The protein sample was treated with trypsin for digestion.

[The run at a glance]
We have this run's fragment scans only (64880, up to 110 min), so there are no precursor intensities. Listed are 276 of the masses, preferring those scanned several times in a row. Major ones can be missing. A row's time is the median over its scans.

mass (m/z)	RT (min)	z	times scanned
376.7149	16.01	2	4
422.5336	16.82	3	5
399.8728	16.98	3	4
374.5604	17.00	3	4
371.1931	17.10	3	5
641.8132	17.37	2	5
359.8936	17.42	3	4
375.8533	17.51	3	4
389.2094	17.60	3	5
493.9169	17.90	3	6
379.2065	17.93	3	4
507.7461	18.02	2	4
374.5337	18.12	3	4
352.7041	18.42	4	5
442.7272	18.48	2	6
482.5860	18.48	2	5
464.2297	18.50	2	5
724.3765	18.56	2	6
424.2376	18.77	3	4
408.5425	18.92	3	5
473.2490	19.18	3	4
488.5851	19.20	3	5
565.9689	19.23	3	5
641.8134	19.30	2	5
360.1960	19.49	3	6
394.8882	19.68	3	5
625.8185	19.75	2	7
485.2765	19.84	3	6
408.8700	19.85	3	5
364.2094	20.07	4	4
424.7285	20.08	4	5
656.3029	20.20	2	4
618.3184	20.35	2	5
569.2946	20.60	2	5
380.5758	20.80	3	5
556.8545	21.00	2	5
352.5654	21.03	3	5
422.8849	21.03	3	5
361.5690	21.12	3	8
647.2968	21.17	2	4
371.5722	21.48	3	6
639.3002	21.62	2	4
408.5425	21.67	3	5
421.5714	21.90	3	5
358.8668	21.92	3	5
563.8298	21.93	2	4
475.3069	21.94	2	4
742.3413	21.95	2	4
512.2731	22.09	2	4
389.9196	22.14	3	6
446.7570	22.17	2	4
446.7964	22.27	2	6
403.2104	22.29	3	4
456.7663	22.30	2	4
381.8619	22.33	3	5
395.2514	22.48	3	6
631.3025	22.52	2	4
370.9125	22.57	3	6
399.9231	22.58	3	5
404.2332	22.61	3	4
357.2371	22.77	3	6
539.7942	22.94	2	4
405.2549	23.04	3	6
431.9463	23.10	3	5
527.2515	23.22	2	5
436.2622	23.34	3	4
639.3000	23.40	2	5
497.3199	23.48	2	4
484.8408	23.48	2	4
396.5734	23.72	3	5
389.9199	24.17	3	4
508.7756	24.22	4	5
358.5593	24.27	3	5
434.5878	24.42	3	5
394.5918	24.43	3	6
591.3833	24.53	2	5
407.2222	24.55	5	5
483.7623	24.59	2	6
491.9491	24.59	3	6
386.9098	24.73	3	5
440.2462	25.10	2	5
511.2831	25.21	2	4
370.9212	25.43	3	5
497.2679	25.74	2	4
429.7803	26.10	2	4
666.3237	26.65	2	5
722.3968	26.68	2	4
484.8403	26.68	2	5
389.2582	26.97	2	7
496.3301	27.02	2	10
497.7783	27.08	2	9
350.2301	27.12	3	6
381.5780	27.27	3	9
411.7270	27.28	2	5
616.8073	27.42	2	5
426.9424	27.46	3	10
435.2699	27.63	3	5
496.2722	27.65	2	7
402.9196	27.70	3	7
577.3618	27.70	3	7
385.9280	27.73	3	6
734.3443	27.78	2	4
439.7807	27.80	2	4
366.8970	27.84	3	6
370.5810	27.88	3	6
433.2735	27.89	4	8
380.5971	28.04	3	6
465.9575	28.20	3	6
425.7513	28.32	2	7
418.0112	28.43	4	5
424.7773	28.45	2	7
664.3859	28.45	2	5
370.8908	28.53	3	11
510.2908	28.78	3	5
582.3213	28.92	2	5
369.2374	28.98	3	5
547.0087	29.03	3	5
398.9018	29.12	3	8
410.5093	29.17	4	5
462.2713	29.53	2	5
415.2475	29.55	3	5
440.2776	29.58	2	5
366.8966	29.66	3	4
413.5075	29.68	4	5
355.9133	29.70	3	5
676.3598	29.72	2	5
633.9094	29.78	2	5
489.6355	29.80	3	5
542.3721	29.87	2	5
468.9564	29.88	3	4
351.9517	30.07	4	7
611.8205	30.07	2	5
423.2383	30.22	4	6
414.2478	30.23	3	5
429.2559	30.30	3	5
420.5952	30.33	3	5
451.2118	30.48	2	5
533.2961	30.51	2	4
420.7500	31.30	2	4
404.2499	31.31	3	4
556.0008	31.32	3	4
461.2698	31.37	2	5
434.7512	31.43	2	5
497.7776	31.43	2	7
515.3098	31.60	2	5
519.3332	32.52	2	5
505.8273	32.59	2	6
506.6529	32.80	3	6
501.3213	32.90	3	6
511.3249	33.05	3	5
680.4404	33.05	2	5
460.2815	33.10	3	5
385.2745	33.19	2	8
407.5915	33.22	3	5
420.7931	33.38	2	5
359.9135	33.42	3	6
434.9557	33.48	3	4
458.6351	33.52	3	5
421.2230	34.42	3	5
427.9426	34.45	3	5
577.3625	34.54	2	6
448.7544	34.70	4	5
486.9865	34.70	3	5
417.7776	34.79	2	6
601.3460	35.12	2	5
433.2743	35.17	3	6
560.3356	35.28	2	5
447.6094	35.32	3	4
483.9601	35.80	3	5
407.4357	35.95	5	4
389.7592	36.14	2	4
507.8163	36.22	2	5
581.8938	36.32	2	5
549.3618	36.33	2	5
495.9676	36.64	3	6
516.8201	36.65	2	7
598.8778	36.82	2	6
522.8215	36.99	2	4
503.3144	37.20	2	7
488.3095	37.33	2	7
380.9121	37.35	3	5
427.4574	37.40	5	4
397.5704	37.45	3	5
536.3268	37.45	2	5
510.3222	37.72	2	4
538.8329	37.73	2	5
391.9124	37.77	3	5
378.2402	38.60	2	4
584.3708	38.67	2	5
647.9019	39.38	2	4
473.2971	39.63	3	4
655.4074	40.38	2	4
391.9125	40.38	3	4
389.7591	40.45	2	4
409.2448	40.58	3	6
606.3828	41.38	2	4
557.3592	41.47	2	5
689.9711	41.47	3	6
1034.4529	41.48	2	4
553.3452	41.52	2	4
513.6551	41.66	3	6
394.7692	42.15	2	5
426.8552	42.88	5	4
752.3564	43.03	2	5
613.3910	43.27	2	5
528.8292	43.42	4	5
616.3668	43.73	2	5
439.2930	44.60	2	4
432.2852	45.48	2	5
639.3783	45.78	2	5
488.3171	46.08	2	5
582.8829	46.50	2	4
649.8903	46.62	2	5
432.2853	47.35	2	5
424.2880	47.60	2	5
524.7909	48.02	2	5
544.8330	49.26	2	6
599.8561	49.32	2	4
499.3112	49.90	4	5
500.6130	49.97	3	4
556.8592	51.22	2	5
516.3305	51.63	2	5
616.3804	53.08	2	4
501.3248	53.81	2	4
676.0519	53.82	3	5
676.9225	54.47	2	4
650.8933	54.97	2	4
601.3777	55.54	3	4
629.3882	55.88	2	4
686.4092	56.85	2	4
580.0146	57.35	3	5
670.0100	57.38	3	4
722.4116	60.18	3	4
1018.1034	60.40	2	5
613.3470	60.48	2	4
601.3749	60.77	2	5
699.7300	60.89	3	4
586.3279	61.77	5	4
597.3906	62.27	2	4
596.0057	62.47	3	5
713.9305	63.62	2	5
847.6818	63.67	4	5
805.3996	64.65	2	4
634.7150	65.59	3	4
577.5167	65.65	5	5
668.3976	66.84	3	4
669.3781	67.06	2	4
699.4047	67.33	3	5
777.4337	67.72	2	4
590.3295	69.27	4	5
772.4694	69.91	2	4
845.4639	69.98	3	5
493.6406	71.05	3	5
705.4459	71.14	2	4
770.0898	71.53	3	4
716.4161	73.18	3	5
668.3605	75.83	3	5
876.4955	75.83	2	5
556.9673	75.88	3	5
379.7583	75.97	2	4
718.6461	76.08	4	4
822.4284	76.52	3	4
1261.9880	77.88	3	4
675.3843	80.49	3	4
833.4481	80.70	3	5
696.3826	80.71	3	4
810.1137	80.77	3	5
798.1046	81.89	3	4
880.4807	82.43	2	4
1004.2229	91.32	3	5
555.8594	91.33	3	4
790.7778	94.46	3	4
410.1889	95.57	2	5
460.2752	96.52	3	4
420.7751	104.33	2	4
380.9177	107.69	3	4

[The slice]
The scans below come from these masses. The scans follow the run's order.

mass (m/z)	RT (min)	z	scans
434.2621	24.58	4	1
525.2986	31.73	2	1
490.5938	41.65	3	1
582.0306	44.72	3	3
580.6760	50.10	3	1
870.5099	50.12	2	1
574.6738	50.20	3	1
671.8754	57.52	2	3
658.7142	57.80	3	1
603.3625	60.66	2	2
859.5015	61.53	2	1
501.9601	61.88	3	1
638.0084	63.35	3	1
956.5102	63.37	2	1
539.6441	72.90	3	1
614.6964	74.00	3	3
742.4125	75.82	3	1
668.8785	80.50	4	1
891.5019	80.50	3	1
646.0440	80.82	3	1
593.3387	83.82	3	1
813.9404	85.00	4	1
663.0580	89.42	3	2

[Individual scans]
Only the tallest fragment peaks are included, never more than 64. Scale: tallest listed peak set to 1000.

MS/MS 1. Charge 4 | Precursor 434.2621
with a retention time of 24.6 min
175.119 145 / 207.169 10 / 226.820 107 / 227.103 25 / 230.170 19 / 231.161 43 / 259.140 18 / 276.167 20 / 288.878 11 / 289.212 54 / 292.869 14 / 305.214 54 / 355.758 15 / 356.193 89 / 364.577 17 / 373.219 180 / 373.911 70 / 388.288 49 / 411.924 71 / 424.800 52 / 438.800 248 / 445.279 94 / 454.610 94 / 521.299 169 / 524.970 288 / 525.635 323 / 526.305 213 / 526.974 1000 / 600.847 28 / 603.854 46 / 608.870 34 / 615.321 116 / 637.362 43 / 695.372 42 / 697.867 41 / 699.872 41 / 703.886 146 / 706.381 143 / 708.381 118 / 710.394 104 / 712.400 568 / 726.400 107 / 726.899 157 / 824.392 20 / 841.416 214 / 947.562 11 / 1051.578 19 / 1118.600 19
Fragment matches: {"175.119": "y(1)", "276.167": "y(2)", "373.219": "y(3)", "615.321": "y(5)", "841.416": "y(7)", "637.362": "y(8)(2+)", "231.161": "b(1)(2+)", "373.911": "b(4)(3+)", "411.924": "b(5)(3+)", "454.610": "b(6)(3+)", "259.140": "y(2)-NH3", "356.193": "y(3)-NH3", "824.392": "y(7)-NH3", "438.800": "b(2)-NH3(2+)", "608.870": "b(5)-NH3(2+)", "305.214": "cleaved tag"}
Hits:
#1 (+304.21)-RK(+304.21)PENQPTR (confident)

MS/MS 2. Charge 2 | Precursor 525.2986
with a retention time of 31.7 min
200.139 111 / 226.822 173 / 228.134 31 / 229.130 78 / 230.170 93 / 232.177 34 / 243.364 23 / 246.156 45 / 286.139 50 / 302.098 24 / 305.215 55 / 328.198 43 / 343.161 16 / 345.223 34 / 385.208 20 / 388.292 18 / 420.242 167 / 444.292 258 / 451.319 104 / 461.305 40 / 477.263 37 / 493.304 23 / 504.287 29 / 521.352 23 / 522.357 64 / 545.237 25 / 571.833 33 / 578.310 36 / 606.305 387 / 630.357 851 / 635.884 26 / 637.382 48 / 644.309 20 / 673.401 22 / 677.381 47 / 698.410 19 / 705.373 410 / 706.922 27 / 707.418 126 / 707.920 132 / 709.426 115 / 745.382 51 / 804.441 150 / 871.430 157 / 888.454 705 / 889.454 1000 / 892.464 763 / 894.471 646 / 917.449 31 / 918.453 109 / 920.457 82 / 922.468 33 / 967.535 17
Fragment matches: {"246.156": "y(2)", "345.223": "y(3)", "444.292": "y(4)", "630.357": "y(6)", "420.242": "b(1)", "477.263": "b(2)", "606.305": "b(3)", "705.373": "b(4)", "804.441": "b(5)", "229.130": "y(2)-NH3", "328.198": "y(3)-NH3", "578.310": "a(3)", "677.381": "a(4)", "286.139": "internal-GEV", "385.208": "internal-GEVV", "305.215": "cleaved tag"}
Hits:
#1 (+304.21)-DGEVVAR (fairly confident)

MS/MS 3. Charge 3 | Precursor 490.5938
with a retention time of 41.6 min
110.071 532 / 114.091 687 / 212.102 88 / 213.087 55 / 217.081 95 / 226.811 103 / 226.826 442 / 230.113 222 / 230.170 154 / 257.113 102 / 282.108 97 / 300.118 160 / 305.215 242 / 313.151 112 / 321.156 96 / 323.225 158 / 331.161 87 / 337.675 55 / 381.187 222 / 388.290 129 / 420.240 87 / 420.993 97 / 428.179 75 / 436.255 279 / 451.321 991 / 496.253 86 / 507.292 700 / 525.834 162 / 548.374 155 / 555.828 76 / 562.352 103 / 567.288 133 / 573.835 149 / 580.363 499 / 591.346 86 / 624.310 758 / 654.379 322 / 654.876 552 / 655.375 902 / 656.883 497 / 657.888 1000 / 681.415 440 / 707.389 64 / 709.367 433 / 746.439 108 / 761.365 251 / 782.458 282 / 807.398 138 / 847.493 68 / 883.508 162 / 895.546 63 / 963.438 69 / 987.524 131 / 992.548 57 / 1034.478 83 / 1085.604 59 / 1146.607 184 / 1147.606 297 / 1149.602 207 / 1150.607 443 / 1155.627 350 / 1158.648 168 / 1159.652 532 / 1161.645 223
Fragment matches: {"451.321": "y(1)", "580.363": "y(2)", "681.415": "y(3)", "782.458": "y(4)", "883.508": "y(5)", "257.113": "b(2)", "562.352": "y(2)-H2O", "114.091": "a(1)", "305.215": "cleaved tag"}
Hits:
#1 (+42.01)-VDTTQTTTEK(+304.21) (confident)

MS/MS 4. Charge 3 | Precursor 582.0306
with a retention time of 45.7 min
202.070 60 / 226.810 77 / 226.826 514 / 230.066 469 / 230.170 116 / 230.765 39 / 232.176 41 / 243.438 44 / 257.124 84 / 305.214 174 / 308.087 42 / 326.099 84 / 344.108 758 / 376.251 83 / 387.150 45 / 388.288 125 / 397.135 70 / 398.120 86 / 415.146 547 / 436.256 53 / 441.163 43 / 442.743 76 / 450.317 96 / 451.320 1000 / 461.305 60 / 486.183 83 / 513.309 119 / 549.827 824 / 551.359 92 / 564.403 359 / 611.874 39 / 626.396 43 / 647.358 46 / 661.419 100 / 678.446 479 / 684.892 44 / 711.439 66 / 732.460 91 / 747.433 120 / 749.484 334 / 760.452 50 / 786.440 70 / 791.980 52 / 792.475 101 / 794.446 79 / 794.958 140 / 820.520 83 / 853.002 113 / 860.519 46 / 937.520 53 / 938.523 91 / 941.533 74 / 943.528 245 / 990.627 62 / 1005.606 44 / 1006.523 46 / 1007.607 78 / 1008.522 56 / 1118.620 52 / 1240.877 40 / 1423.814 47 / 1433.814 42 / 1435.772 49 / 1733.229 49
Fragment matches: none
Hits: no peptide assigned

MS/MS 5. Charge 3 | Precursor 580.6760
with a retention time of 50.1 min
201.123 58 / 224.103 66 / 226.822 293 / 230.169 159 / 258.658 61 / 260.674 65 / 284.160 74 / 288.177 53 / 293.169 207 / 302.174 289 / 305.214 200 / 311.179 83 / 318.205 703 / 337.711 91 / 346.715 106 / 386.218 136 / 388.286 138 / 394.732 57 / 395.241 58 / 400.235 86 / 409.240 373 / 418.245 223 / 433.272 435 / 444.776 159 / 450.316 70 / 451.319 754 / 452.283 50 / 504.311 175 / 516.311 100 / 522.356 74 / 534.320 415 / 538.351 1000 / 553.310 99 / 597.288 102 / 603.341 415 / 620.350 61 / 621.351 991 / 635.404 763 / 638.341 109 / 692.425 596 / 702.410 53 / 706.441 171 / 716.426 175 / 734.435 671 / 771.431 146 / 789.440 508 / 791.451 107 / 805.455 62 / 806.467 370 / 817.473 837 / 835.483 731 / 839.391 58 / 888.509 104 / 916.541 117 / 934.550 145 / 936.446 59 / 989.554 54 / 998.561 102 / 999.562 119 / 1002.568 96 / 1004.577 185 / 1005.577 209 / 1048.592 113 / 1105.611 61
Fragment matches: {"451.319": "y(1)", "538.351": "y(2)", "635.404": "y(3)", "318.205": "y(3)(2+)", "692.425": "y(4)", "346.715": "y(4)(2+)", "806.467": "y(5)", "433.272": "b(1)", "534.320": "b(2)", "621.351": "b(3)", "734.435": "b(4)", "835.483": "b(5)", "934.550": "b(6)", "1048.592": "b(7)", "1105.611": "b(8)", "260.674": "y(2)-H2O(2+)", "337.711": "y(4)-H2O(2+)", "789.440": "y(5)-NH3", "394.732": "y(5)-H2O(2+)", "888.509": "y(6)-NH3", "989.554": "y(7)-NH3", "516.311": "b(2)-H2O", "603.341": "b(3)-H2O", "716.426": "b(4)-H2O", "817.473": "b(5)-H2O", "916.541": "b(6)-H2O", "706.441": "a(4)", "201.123": "internal-SL", "305.214": "cleaved tag"}
Hits:
#1 (+304.21)-QTSLTVNGPSK(+304.21) (confident)
Likely also present: (+304.21)-AGAPFGPGANPMHGR [z=3] - b(3) 504.311, y(5) 597.288, b(6) 805.455, y(8) 839.391, y(9) 936.446

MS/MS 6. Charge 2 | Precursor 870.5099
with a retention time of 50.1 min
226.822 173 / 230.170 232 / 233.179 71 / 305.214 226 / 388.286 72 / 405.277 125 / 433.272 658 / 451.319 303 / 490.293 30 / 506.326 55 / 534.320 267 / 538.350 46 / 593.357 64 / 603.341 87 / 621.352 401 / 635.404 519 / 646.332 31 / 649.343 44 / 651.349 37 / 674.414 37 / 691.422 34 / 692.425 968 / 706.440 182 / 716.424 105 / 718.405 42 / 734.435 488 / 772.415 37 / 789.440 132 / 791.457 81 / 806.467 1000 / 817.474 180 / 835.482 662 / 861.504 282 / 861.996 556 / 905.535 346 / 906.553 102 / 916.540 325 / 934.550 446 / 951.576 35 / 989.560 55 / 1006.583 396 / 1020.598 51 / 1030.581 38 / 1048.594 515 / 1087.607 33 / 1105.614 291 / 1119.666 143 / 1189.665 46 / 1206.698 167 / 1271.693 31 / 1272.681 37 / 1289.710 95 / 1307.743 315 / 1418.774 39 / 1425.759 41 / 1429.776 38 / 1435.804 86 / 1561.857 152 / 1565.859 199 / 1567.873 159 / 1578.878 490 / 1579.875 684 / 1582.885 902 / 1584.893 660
The same neutral mass as scan 5, in a different charge state and at about the same time. The peaks in common include that scan's b(6), b(7), b(8), y(1), y(2), y(3), y(4) and y(5).
Fragment matches: {"451.319": "y(1)", "538.350": "y(2)", "635.404": "y(3)", "692.425": "y(4)", "806.467": "y(5)", "905.535": "y(6)", "1006.583": "y(7)", "1119.666": "y(8)", "1206.698": "y(9)", "1307.743": "y(10)", "433.272": "b(1)", "534.320": "b(2)", "621.352": "b(3)", "734.435": "b(4)", "835.482": "b(5)", "934.550": "b(6)", "1048.594": "b(7)", "1105.614": "b(8)", "1289.710": "b(10)", "674.414": "y(4)-H2O", "789.440": "y(5)-NH3", "989.560": "y(7)-NH3", "1189.665": "y(9)-NH3", "603.341": "b(3)-H2O", "716.424": "b(4)-H2O", "817.474": "b(5)-H2O", "916.540": "b(6)-H2O", "1030.581": "b(7)-H2O", "1087.607": "b(8)-H2O", "1271.693": "b(10)-H2O", "1272.681": "b(10)-NH3", "405.277": "a(1)", "506.326": "a(2)", "593.357": "a(3)", "706.440": "a(4)", "906.553": "a(6)", "1020.598": "a(7)", "861.504": "precursor-H2O(2+)", "861.996": "precursor-NH3(2+)", "305.214": "cleaved tag"}
Hits:
#1 (+304.21)-QTSLTVNGPSK(+304.21) (confident)

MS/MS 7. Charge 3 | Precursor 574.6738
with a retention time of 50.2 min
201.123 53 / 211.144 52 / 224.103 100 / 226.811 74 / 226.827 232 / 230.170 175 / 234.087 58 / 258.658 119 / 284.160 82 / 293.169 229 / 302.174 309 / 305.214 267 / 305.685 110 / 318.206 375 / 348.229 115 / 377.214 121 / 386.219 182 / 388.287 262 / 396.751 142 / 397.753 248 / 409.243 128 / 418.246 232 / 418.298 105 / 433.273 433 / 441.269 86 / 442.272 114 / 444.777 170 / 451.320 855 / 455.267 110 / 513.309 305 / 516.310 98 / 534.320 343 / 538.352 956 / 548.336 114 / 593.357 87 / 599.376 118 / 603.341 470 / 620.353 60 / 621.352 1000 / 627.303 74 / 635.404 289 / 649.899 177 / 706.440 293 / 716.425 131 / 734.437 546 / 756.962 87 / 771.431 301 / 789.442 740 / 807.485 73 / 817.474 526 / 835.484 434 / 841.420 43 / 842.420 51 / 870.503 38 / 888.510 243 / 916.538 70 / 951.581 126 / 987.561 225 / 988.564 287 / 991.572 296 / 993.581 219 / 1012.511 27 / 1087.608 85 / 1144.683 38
Fragment matches: none
Hits: no peptide assigned

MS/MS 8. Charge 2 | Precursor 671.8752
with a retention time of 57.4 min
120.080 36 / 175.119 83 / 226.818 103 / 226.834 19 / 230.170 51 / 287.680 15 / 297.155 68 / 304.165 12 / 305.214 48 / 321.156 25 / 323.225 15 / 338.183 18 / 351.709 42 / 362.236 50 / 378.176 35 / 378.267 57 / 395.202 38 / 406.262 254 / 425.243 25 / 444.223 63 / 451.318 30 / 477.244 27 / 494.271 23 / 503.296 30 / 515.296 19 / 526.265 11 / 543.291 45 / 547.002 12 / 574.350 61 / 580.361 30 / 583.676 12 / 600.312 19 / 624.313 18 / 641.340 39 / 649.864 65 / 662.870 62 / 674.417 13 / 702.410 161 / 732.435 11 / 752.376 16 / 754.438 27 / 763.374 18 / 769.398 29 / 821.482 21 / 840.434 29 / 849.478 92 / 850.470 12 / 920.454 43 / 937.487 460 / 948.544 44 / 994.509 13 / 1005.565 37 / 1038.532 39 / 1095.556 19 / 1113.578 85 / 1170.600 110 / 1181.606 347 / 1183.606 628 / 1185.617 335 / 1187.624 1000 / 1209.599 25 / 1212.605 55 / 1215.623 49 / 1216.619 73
Fragment matches: {"175.119": "y(1)", "338.183": "y(2)", "395.202": "y(3)", "494.271": "y(4)", "641.340": "y(5)", "769.398": "y(6)", "840.434": "y(7)", "937.487": "y(8)", "406.262": "b(1)", "574.350": "b(3)", "702.410": "b(4)", "849.478": "b(5)", "948.544": "b(6)", "1005.565": "b(7)", "321.156": "y(2)-NH3", "378.176": "y(3)-NH3", "477.244": "y(4)-NH3", "624.313": "y(5)-NH3", "752.376": "y(6)-NH3", "920.454": "y(8)-NH3", "378.267": "a(1)", "674.417": "a(4)", "821.482": "a(5)", "662.870": "precursor-H2O(2+)", "297.155": "internal-PAQ", "304.165": "internal-FVG", "444.223": "internal-PAQF", "543.291": "internal-PAQFV", "600.312": "internal-PAQFVG", "120.080": "F immonium", "305.214": "cleaved tag"}
Hits:
#1 (+304.21)-TPAQFVGYR (confident)

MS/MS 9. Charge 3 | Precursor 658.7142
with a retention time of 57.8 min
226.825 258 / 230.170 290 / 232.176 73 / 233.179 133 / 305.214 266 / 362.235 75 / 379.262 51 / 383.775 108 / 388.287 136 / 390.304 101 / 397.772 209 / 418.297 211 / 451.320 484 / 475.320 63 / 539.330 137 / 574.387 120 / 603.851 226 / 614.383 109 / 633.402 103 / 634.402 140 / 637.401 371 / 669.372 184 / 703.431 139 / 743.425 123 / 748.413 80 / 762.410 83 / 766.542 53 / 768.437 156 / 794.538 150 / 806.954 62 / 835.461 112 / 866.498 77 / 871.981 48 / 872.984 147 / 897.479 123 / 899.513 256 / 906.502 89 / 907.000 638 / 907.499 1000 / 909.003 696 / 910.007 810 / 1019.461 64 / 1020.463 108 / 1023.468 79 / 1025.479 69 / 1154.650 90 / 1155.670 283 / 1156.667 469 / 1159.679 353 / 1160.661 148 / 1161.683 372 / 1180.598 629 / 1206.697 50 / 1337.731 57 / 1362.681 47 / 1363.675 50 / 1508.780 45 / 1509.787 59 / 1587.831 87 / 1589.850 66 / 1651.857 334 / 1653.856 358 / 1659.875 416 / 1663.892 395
Fragment matches: {"451.320": "y(1)", "637.401": "y(2)", "768.437": "y(3)", "897.479": "y(4)", "1180.598": "y(7)", "806.954": "y(8)(2+)", "362.235": "b(1)", "794.538": "b(2)", "397.772": "b(2)(2+)", "539.330": "b(5)(2+)", "1206.697": "b(6)", "603.851": "b(6)(2+)", "1337.731": "b(7)", "669.372": "b(7)(2+)", "762.410": "b(8)(2+)", "766.542": "a(2)", "305.214": "cleaved tag"}
Hits:
#1 (+304.21)-GK(+304.21)PGEEMWK(+304.21) (confident)

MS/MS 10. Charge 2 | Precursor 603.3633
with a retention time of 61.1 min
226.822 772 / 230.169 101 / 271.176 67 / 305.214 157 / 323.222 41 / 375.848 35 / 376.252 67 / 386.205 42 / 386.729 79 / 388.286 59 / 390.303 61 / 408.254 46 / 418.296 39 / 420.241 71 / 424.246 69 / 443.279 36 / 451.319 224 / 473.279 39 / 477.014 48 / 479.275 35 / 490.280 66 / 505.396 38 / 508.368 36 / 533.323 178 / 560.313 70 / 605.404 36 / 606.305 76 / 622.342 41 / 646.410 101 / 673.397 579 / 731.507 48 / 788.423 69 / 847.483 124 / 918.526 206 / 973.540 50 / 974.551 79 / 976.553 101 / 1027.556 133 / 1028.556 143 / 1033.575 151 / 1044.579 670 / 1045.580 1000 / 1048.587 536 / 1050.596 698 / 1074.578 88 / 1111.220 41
Fragment matches: {"473.279": "y(5)", "560.313": "y(6)", "673.397": "y(7)", "788.423": "y(8)", "418.296": "b(1)", "533.323": "b(2)", "646.410": "b(3)", "847.483": "b(6)", "918.526": "b(7)", "271.176": "y(2)-NH3", "386.205": "y(8)-NH3(2+)", "390.303": "a(1)", "305.214": "cleaved tag"}
Hits:
#1 (+304.21)-LDLSGGAIR (confident)

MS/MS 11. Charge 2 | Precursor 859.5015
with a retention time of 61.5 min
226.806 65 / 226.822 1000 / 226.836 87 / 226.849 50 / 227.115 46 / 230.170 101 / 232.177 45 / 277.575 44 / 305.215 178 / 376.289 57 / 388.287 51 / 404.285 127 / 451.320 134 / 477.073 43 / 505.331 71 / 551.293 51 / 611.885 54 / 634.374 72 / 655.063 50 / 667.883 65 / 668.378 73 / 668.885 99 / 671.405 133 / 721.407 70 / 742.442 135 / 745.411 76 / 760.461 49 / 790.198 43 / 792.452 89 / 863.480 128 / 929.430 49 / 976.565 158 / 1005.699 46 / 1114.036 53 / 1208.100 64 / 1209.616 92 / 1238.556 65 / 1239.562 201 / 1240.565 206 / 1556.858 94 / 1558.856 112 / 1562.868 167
Fragment matches: {"451.320": "y(1)", "671.405": "y(3)", "742.442": "y(4)", "404.285": "b(1)", "505.331": "b(2)", "634.374": "b(3)", "721.407": "b(4)", "863.480": "b(6)", "976.565": "b(7)", "376.289": "a(1)", "305.215": "cleaved tag"}
Hits:
#1 (+304.21)-VTESAALAGYK(+304.21) (confident)

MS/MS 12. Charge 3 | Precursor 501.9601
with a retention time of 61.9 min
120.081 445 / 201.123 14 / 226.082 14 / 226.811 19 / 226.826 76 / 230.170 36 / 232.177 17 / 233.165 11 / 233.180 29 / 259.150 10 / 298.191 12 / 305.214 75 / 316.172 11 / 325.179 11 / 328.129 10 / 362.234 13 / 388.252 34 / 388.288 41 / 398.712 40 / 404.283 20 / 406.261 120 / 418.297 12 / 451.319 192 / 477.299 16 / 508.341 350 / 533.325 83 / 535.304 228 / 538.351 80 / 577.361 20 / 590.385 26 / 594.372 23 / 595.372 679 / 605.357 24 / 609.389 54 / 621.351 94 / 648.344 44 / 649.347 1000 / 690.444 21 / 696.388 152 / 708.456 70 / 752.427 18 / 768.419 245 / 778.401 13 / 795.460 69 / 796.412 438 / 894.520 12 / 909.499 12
Fragment matches: {"451.319": "y(1)", "508.341": "y(2)", "595.372": "y(3)", "298.191": "y(3)(2+)", "708.456": "y(4)", "406.261": "b(1)", "535.304": "b(2)", "649.347": "b(3)", "796.412": "b(4)", "909.499": "b(5)", "577.361": "y(3)-H2O", "690.444": "y(4)-H2O", "778.401": "b(4)-H2O", "621.351": "a(3)", "768.419": "a(4)", "201.123": "internal-LS", "120.081": "F immonium", "305.214": "cleaved tag"}
Hits:
#1 (+304.21)-TENFLSGK(+304.21) (confident)

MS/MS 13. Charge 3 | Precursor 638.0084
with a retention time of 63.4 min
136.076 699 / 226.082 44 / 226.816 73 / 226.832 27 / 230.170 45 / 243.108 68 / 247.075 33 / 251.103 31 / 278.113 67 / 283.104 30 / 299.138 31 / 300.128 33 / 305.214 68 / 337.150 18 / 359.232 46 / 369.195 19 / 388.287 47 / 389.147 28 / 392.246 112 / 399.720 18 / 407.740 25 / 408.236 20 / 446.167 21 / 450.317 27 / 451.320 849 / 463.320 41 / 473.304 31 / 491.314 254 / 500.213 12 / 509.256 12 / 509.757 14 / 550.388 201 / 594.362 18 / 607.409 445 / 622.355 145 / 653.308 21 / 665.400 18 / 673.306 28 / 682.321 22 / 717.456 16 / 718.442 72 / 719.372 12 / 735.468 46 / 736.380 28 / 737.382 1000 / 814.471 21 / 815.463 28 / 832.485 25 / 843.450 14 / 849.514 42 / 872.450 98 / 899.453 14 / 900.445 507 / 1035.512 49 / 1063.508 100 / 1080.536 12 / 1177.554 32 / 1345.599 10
Fragment matches: {"451.320": "y(1)", "550.388": "y(2)", "607.409": "y(3)", "735.468": "y(4)", "849.514": "y(5)", "392.246": "b(1)", "491.314": "b(2)", "622.355": "b(3)", "737.382": "b(4)", "900.445": "b(5)", "1063.508": "b(6)", "1177.554": "b(7)", "717.456": "y(4)-H2O", "718.442": "y(4)-NH3", "832.485": "y(5)-NH3", "473.304": "b(2)-H2O", "719.372": "b(4)-H2O", "1345.599": "b(9)-NH3", "463.320": "a(2)", "594.362": "a(3)", "872.450": "a(5)", "1035.512": "a(6)", "243.108": "internal-NQ", "247.075": "internal-MD", "278.113": "internal-YN", "300.128": "internal-NQG", "136.076": "Y immonium", "305.214": "cleaved tag"}
Hits:
#1 (+304.21)-SVMDYYNQGVK(+304.21) (confident)

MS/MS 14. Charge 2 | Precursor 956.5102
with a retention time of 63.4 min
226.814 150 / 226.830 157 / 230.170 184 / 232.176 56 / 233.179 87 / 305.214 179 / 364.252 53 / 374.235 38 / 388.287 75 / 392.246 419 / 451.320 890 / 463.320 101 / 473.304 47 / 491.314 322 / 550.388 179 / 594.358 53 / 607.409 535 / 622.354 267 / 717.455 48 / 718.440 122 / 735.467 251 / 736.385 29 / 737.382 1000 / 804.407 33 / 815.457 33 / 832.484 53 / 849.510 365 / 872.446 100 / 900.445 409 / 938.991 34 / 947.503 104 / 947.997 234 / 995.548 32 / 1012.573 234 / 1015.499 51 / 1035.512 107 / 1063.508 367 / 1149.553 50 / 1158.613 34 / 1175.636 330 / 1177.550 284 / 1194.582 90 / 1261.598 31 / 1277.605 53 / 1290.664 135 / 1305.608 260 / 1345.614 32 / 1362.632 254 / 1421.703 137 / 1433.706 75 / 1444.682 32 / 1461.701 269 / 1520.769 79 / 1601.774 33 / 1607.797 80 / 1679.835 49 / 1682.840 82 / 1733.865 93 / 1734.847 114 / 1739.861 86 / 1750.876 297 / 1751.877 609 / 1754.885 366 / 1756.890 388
The same neutral mass as scan 13, at another charge and at about the same time. Recurring here: that scan's b(5), b(6), b(7), y(1), y(2), y(3), y(4) and y(5).
Fragment matches: {"451.320": "y(1)", "550.388": "y(2)", "607.409": "y(3)", "735.467": "y(4)", "849.510": "y(5)", "1012.573": "y(6)", "1175.636": "y(7)", "1290.664": "y(8)", "1421.703": "y(9)", "1520.769": "y(10)", "392.246": "b(1)", "491.314": "b(2)", "622.354": "b(3)", "737.382": "b(4)", "900.445": "b(5)", "1063.508": "b(6)", "1177.550": "b(7)", "1305.608": "b(8)", "1362.632": "b(9)", "1461.701": "b(10)", "717.455": "y(4)-H2O", "718.440": "y(4)-NH3", "832.484": "y(5)-NH3", "995.548": "y(6)-NH3", "1158.613": "y(7)-NH3", "473.304": "b(2)-H2O", "1345.614": "b(9)-NH3", "1444.682": "b(10)-NH3", "364.252": "a(1)", "463.320": "a(2)", "594.358": "a(3)", "872.446": "a(5)", "1035.512": "a(6)", "1149.553": "a(7)", "1433.706": "a(10)", "947.503": "precursor-H2O(2+)", "947.997": "precursor-NH3(2+)", "305.214": "cleaved tag"}
Hits:
#1 (+304.21)-SVMDYYNQGVK(+304.21) (confident)

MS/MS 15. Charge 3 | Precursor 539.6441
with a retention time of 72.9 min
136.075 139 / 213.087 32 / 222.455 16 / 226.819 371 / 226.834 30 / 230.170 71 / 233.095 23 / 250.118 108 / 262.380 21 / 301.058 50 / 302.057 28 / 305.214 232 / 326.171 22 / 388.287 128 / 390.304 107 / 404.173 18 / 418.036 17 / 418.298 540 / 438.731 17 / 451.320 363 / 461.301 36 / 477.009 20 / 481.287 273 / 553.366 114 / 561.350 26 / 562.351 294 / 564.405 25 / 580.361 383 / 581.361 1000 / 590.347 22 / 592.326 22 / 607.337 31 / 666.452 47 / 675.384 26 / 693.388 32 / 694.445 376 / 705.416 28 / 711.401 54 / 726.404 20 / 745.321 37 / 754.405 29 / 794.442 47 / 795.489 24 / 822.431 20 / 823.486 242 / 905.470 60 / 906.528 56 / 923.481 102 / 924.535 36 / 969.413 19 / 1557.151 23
Fragment matches: {"451.320": "y(1)", "694.445": "y(4)", "823.486": "y(5)", "924.535": "y(6)", "418.298": "b(1)", "562.351": "b(3)", "693.388": "b(4)", "794.442": "b(5)", "923.481": "b(6)", "906.528": "y(6)-H2O", "675.384": "b(4)-H2O", "905.470": "b(6)-H2O", "390.304": "a(1)", "305.214": "cleaved tag"}
Hits:
#1 (+304.21)-LGSMTQ(+0.98)GVSK(+304.21) (confident)

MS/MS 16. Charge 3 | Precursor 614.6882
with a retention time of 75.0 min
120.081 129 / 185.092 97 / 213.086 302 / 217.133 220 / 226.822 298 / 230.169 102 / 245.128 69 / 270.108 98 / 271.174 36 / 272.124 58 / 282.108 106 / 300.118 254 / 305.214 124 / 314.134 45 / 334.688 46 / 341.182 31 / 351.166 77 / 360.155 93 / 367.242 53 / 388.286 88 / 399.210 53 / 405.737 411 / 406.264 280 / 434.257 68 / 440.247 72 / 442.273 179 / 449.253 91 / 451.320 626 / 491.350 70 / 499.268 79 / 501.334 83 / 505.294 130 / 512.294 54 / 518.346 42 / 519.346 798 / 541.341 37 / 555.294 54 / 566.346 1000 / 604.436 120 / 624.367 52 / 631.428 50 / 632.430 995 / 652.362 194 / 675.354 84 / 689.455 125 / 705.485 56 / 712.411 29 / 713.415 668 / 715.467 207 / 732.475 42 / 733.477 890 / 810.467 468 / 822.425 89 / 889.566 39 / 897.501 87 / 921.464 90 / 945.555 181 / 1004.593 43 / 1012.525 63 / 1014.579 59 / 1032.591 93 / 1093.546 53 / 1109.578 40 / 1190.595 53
Fragment matches: {"451.320": "y(1)", "566.346": "y(2)", "713.415": "y(3)", "810.467": "y(4)", "405.737": "y(4)(2+)", "897.501": "y(5)", "449.253": "y(5)(2+)", "1012.525": "y(6)", "1109.578": "y(7)", "555.294": "y(7)(2+)", "406.264": "b(1)", "519.346": "b(2)", "632.430": "b(3)", "733.477": "b(4)", "945.555": "b(6)", "1032.591": "b(7)", "440.247": "y(5)-H2O(2+)", "501.334": "b(2)-H2O", "715.467": "b(4)-H2O", "1014.579": "b(7)-H2O", "491.350": "a(2)", "604.436": "a(3)", "705.485": "a(4)", "1004.593": "a(7)", "185.092": "internal-SP", "213.086": "internal-PD", "217.133": "internal-PF-CO", "245.128": "internal-PF", "282.108": "internal-PDS-H2O", "300.118": "internal-PDS", "314.134": "internal-TPD", "360.155": "internal-PFD", "120.081": "F immonium", "305.214": "cleaved tag"}
Hits:
#1 (+304.21)-TLITPDSPFDK(+304.21) (confident)
Likely also present: (+304.21)-EAFPGDVFYLHSR [z=3] - y(3) 399.210, b(2) 505.294, y(4) 512.294, b(3) 652.362, y(5) 675.354, y(6) 822.425, b(6) 921.464, y(9) 1093.546, y(10) 1190.595

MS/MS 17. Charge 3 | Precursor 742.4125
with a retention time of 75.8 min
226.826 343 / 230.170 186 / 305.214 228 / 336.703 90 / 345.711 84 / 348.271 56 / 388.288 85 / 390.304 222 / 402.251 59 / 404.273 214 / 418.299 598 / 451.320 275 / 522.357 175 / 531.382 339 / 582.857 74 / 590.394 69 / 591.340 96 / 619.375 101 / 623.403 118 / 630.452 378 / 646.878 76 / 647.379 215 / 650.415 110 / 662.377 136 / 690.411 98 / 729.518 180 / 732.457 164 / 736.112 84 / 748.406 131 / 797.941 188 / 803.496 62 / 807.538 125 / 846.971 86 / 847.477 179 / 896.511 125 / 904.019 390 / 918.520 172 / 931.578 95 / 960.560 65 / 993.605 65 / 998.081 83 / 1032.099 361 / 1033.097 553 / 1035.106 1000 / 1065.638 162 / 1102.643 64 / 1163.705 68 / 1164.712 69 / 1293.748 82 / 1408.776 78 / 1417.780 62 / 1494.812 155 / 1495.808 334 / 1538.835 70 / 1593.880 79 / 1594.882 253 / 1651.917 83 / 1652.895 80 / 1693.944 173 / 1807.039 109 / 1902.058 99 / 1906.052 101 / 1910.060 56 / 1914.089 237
Fragment matches: none
Hits: unidentified
Several fragments fit a peptide of similar m/z: (+304.21)-IIVVSDEVAADTVRK(+304.21) [z=3] - y(1) 451.320, b(2) 531.382, b(3) 630.452, b(4) 729.518, y(4) 807.538, b(6) 931.578, y(6) 993.605, y(8) 1163.705, y(11) 1494.812, y(12) 1593.880

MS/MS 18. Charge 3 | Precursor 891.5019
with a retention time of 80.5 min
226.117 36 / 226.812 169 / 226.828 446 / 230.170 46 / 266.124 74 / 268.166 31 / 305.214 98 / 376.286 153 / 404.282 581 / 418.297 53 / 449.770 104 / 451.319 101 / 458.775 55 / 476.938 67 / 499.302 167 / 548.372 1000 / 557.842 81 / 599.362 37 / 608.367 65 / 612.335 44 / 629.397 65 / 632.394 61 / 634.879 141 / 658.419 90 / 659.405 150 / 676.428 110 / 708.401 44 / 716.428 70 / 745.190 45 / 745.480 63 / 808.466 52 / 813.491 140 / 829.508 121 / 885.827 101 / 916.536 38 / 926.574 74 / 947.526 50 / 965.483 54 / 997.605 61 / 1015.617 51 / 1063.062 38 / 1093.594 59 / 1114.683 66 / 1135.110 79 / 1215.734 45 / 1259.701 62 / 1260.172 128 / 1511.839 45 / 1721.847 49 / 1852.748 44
Fragment matches: {"451.319": "y(1)", "548.372": "y(2)", "676.428": "y(3)", "813.491": "y(4)", "926.574": "y(5)", "997.605": "y(6)", "499.302": "y(6)(2+)", "1135.110": "y(18)(2+)", "404.282": "b(1)", "629.397": "b(3)", "716.428": "b(4)", "829.508": "b(5)", "916.536": "b(6)", "1015.617": "b(7)", "1114.683": "b(8)", "1215.734": "b(9)", "1063.062": "b(17)(2+)", "658.419": "y(3)-H2O", "659.405": "y(3)-NH3", "376.286": "a(1)", "885.827": "precursor-NH3(3+)", "226.117": "internal-PQ", "266.124": "internal-HQ", "612.335": "internal-PQSISV", "305.214": "cleaved tag"}
Hits:
#1 (+304.21)-VPQSISVVTAEEMALHQPK(+304.21) (confident)

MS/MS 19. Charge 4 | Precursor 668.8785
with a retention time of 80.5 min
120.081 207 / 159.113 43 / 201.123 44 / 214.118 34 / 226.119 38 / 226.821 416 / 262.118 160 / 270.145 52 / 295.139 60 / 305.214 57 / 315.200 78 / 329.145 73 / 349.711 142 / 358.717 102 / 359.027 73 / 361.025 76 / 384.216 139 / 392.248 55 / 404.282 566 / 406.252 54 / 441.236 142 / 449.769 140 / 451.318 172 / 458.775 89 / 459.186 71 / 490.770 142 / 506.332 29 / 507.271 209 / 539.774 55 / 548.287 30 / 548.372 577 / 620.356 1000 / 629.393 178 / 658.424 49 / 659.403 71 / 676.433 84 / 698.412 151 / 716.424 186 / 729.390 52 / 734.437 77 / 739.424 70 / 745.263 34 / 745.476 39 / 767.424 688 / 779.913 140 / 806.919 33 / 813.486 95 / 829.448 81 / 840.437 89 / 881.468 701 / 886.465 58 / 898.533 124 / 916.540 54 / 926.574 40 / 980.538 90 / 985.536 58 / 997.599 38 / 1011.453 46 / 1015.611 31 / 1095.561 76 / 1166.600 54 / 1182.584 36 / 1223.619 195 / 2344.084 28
The same neutral mass as scan 18, at another charge and at about the same time. Recurring here: scan 18's b(4), b(6), b(7), y(1), y(2), y(3), y(4) and y(5).
Fragment matches: {"451.318": "y(1)", "548.372": "y(2)", "676.433": "y(3)", "813.486": "y(4)", "926.574": "y(5)", "729.390": "y(10)(2+)", "779.913": "y(11)(2+)", "829.448": "y(12)(2+)", "404.282": "b(1)", "629.393": "b(3)", "716.424": "b(4)", "916.540": "b(6)", "1015.611": "b(7)", "658.424": "y(3)-H2O", "659.403": "y(3)-NH3", "698.412": "b(4)-H2O", "898.533": "b(6)-H2O", "201.123": "internal-SI", "226.119": "internal-PQ", "305.214": "cleaved tag"}
Hits:
#1 (+304.21)-VPQSISVVTAEEMALHQPK(+304.21) (confident)

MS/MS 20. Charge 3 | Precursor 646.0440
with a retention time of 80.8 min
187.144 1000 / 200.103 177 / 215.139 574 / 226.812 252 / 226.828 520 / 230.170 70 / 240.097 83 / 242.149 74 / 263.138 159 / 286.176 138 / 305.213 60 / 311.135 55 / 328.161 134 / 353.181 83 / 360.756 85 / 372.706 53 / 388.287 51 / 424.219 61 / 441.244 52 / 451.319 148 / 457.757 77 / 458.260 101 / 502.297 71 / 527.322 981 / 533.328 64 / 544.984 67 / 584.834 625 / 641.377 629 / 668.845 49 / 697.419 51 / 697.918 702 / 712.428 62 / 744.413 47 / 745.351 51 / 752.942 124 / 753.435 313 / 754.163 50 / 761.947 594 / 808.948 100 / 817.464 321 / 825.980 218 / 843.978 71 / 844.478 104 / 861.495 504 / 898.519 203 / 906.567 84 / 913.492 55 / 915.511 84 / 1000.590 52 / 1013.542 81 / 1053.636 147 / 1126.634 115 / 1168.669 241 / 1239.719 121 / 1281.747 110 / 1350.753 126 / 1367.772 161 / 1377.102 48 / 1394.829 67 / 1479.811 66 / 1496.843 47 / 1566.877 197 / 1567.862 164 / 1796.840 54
Fragment matches: {"360.756": "y(3)(2+)", "906.567": "y(5)", "1053.636": "y(6)", "527.322": "y(6)(2+)", "1168.669": "y(7)", "584.834": "y(7)(2+)", "1281.747": "y(8)", "641.377": "y(8)(2+)", "1394.829": "y(9)", "697.918": "y(9)(2+)", "761.947": "y(10)(2+)", "825.980": "y(11)(2+)", "861.495": "y(12)(2+)", "215.139": "b(2)", "286.176": "b(3)", "752.942": "y(10)-H2O(2+)", "753.435": "y(10)-NH3(2+)", "817.464": "y(11)-NH3(2+)", "187.144": "a(2)", "200.103": "internal-AQ", "242.149": "internal-QL", "328.161": "internal-AQQ", "441.244": "internal-LAQQ", "305.213": "cleaved tag"}
Hits:
#1 TLAQQLIDFGEIK(+304.21)R (confident)

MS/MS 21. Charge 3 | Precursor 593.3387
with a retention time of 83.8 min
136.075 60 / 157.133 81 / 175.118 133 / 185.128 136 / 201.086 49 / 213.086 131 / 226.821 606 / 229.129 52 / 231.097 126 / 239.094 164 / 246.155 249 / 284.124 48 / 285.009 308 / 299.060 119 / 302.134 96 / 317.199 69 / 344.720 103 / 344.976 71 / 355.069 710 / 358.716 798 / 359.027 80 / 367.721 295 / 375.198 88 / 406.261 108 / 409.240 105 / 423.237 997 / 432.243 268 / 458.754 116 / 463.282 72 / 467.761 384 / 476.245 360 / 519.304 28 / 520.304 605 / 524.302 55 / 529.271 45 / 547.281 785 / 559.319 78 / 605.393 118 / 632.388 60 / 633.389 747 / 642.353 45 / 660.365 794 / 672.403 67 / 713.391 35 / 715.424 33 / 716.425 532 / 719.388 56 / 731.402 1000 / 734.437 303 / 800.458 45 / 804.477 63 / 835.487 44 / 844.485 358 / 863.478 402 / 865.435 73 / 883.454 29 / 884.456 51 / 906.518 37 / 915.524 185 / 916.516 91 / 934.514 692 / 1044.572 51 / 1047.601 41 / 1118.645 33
Fragment matches: {"175.118": "y(1)", "246.155": "y(2)", "375.198": "y(3)", "476.245": "y(4)", "547.281": "y(5)", "660.365": "y(6)", "731.402": "y(7)", "844.485": "y(8)", "915.524": "y(9)", "1044.572": "y(10)", "406.261": "b(1)", "463.282": "b(2)", "520.304": "b(3)", "633.389": "b(4)", "734.437": "b(5)", "863.478": "b(6)", "934.514": "b(7)", "1047.601": "b(8)", "1118.645": "b(9)", "229.129": "y(2)-NH3", "529.271": "y(5)-H2O", "642.353": "y(6)-H2O", "713.391": "y(7)-H2O", "716.425": "b(5)-H2O", "605.393": "a(4)", "835.487": "a(6)", "906.518": "a(7)", "157.133": "internal-AL-CO", "185.128": "internal-AL", "201.086": "internal-EA", "213.086": "internal-TE-H2O", "231.097": "internal-TE", "284.124": "internal-TEA-H2O", "302.134": "internal-TEA"}
Hits:
#1 (+304.21)-TGGLTEALALATEAR (confident)

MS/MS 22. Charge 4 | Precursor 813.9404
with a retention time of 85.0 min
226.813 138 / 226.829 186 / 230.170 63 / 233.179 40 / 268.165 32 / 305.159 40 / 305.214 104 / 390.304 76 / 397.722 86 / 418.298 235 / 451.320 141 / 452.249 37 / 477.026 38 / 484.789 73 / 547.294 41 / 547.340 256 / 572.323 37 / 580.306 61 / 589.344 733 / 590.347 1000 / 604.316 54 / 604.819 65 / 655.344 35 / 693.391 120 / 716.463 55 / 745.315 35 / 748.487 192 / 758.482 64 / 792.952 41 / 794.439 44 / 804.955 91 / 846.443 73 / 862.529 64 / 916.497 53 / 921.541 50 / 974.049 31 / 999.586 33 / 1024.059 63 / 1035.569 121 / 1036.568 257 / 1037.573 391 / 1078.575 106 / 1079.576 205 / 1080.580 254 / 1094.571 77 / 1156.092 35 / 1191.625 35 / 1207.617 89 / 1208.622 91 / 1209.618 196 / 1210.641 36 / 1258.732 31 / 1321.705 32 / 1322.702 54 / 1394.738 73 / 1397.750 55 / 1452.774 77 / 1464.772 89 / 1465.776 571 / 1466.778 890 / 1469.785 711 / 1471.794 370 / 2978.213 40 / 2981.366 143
Fragment matches: {"451.320": "y(1)", "748.487": "y(4)", "862.529": "y(5)", "999.586": "y(6)", "916.497": "y(13)(2+)", "452.249": "b(1)", "580.306": "b(2)", "693.391": "b(3)", "794.439": "b(4)", "305.214": "cleaved tag"}
Hits:
#1 (+304.21)-M(+15.99)QITGENITLENLYEIAHNPSIK(+304.21) (fairly confident)

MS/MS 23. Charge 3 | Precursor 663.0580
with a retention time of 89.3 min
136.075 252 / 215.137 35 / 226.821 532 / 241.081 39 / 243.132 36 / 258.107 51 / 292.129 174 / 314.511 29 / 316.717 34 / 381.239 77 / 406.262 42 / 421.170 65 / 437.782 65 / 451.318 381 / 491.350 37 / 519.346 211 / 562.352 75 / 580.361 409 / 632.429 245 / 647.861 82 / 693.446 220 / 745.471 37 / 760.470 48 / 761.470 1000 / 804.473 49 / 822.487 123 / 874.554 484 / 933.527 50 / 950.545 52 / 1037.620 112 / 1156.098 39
Fragment matches: {"451.318": "y(1)", "580.361": "y(2)", "693.446": "y(3)", "822.487": "y(4)", "950.545": "y(5)", "406.262": "b(1)", "519.346": "b(2)", "632.429": "b(3)", "761.470": "b(4)", "874.554": "b(5)", "1037.620": "b(6)", "562.352": "y(2)-H2O", "804.473": "y(4)-H2O", "933.527": "y(5)-NH3", "491.350": "a(2)", "215.137": "internal-IE-CO", "243.132": "internal-IE", "258.107": "internal-QE", "292.129": "internal-YQ", "421.170": "internal-YQE", "136.075": "Y immonium"}
Hits:
#1 (+304.21)-TLIEIYQELEK(+304.21) (confident)

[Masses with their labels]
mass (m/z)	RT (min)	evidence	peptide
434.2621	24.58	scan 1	(+304.21)-RK(+304.21)PENQPTR
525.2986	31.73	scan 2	(+304.21)-DGEVVAR
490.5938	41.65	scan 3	(+42.01)-VDTTQTTTEK(+304.21)
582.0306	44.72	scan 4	unknown
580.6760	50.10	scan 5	(+304.21)-QTSLTVNGPSK(+304.21)
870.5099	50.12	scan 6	(+304.21)-QTSLTVNGPSK(+304.21)
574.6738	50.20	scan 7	unknown
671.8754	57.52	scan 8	(+304.21)-TPAQFVGYR
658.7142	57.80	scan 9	(+304.21)-GK(+304.21)PGEEMWK(+304.21)
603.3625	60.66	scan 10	(+304.21)-LDLSGGAIR
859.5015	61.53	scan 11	(+304.21)-VTESAALAGYK(+304.21)
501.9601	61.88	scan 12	(+304.21)-TENFLSGK(+304.21)
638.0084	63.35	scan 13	(+304.21)-SVMDYYNQGVK(+304.21)
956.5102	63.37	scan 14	(+304.21)-SVMDYYNQGVK(+304.21)
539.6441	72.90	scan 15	(+304.21)-LGSMTQ(+0.98)GVSK(+304.21)
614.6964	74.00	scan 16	(+304.21)-TLITPDSPFDK(+304.21)
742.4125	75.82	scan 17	unknown
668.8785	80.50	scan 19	(+304.21)-VPQSISVVTAEEMALHQPK(+304.21)
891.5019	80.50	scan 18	(+304.21)-VPQSISVVTAEEMALHQPK(+304.21)
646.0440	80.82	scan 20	TLAQQLIDFGEIK(+304.21)R
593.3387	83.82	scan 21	(+304.21)-TGGLTEALALATEAR
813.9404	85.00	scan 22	(+304.21)-M(+15.99)QITGENITLENLYEIAHNPSIK(+304.21)
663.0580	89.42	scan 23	(+304.21)-TLIEIYQELEK(+304.21)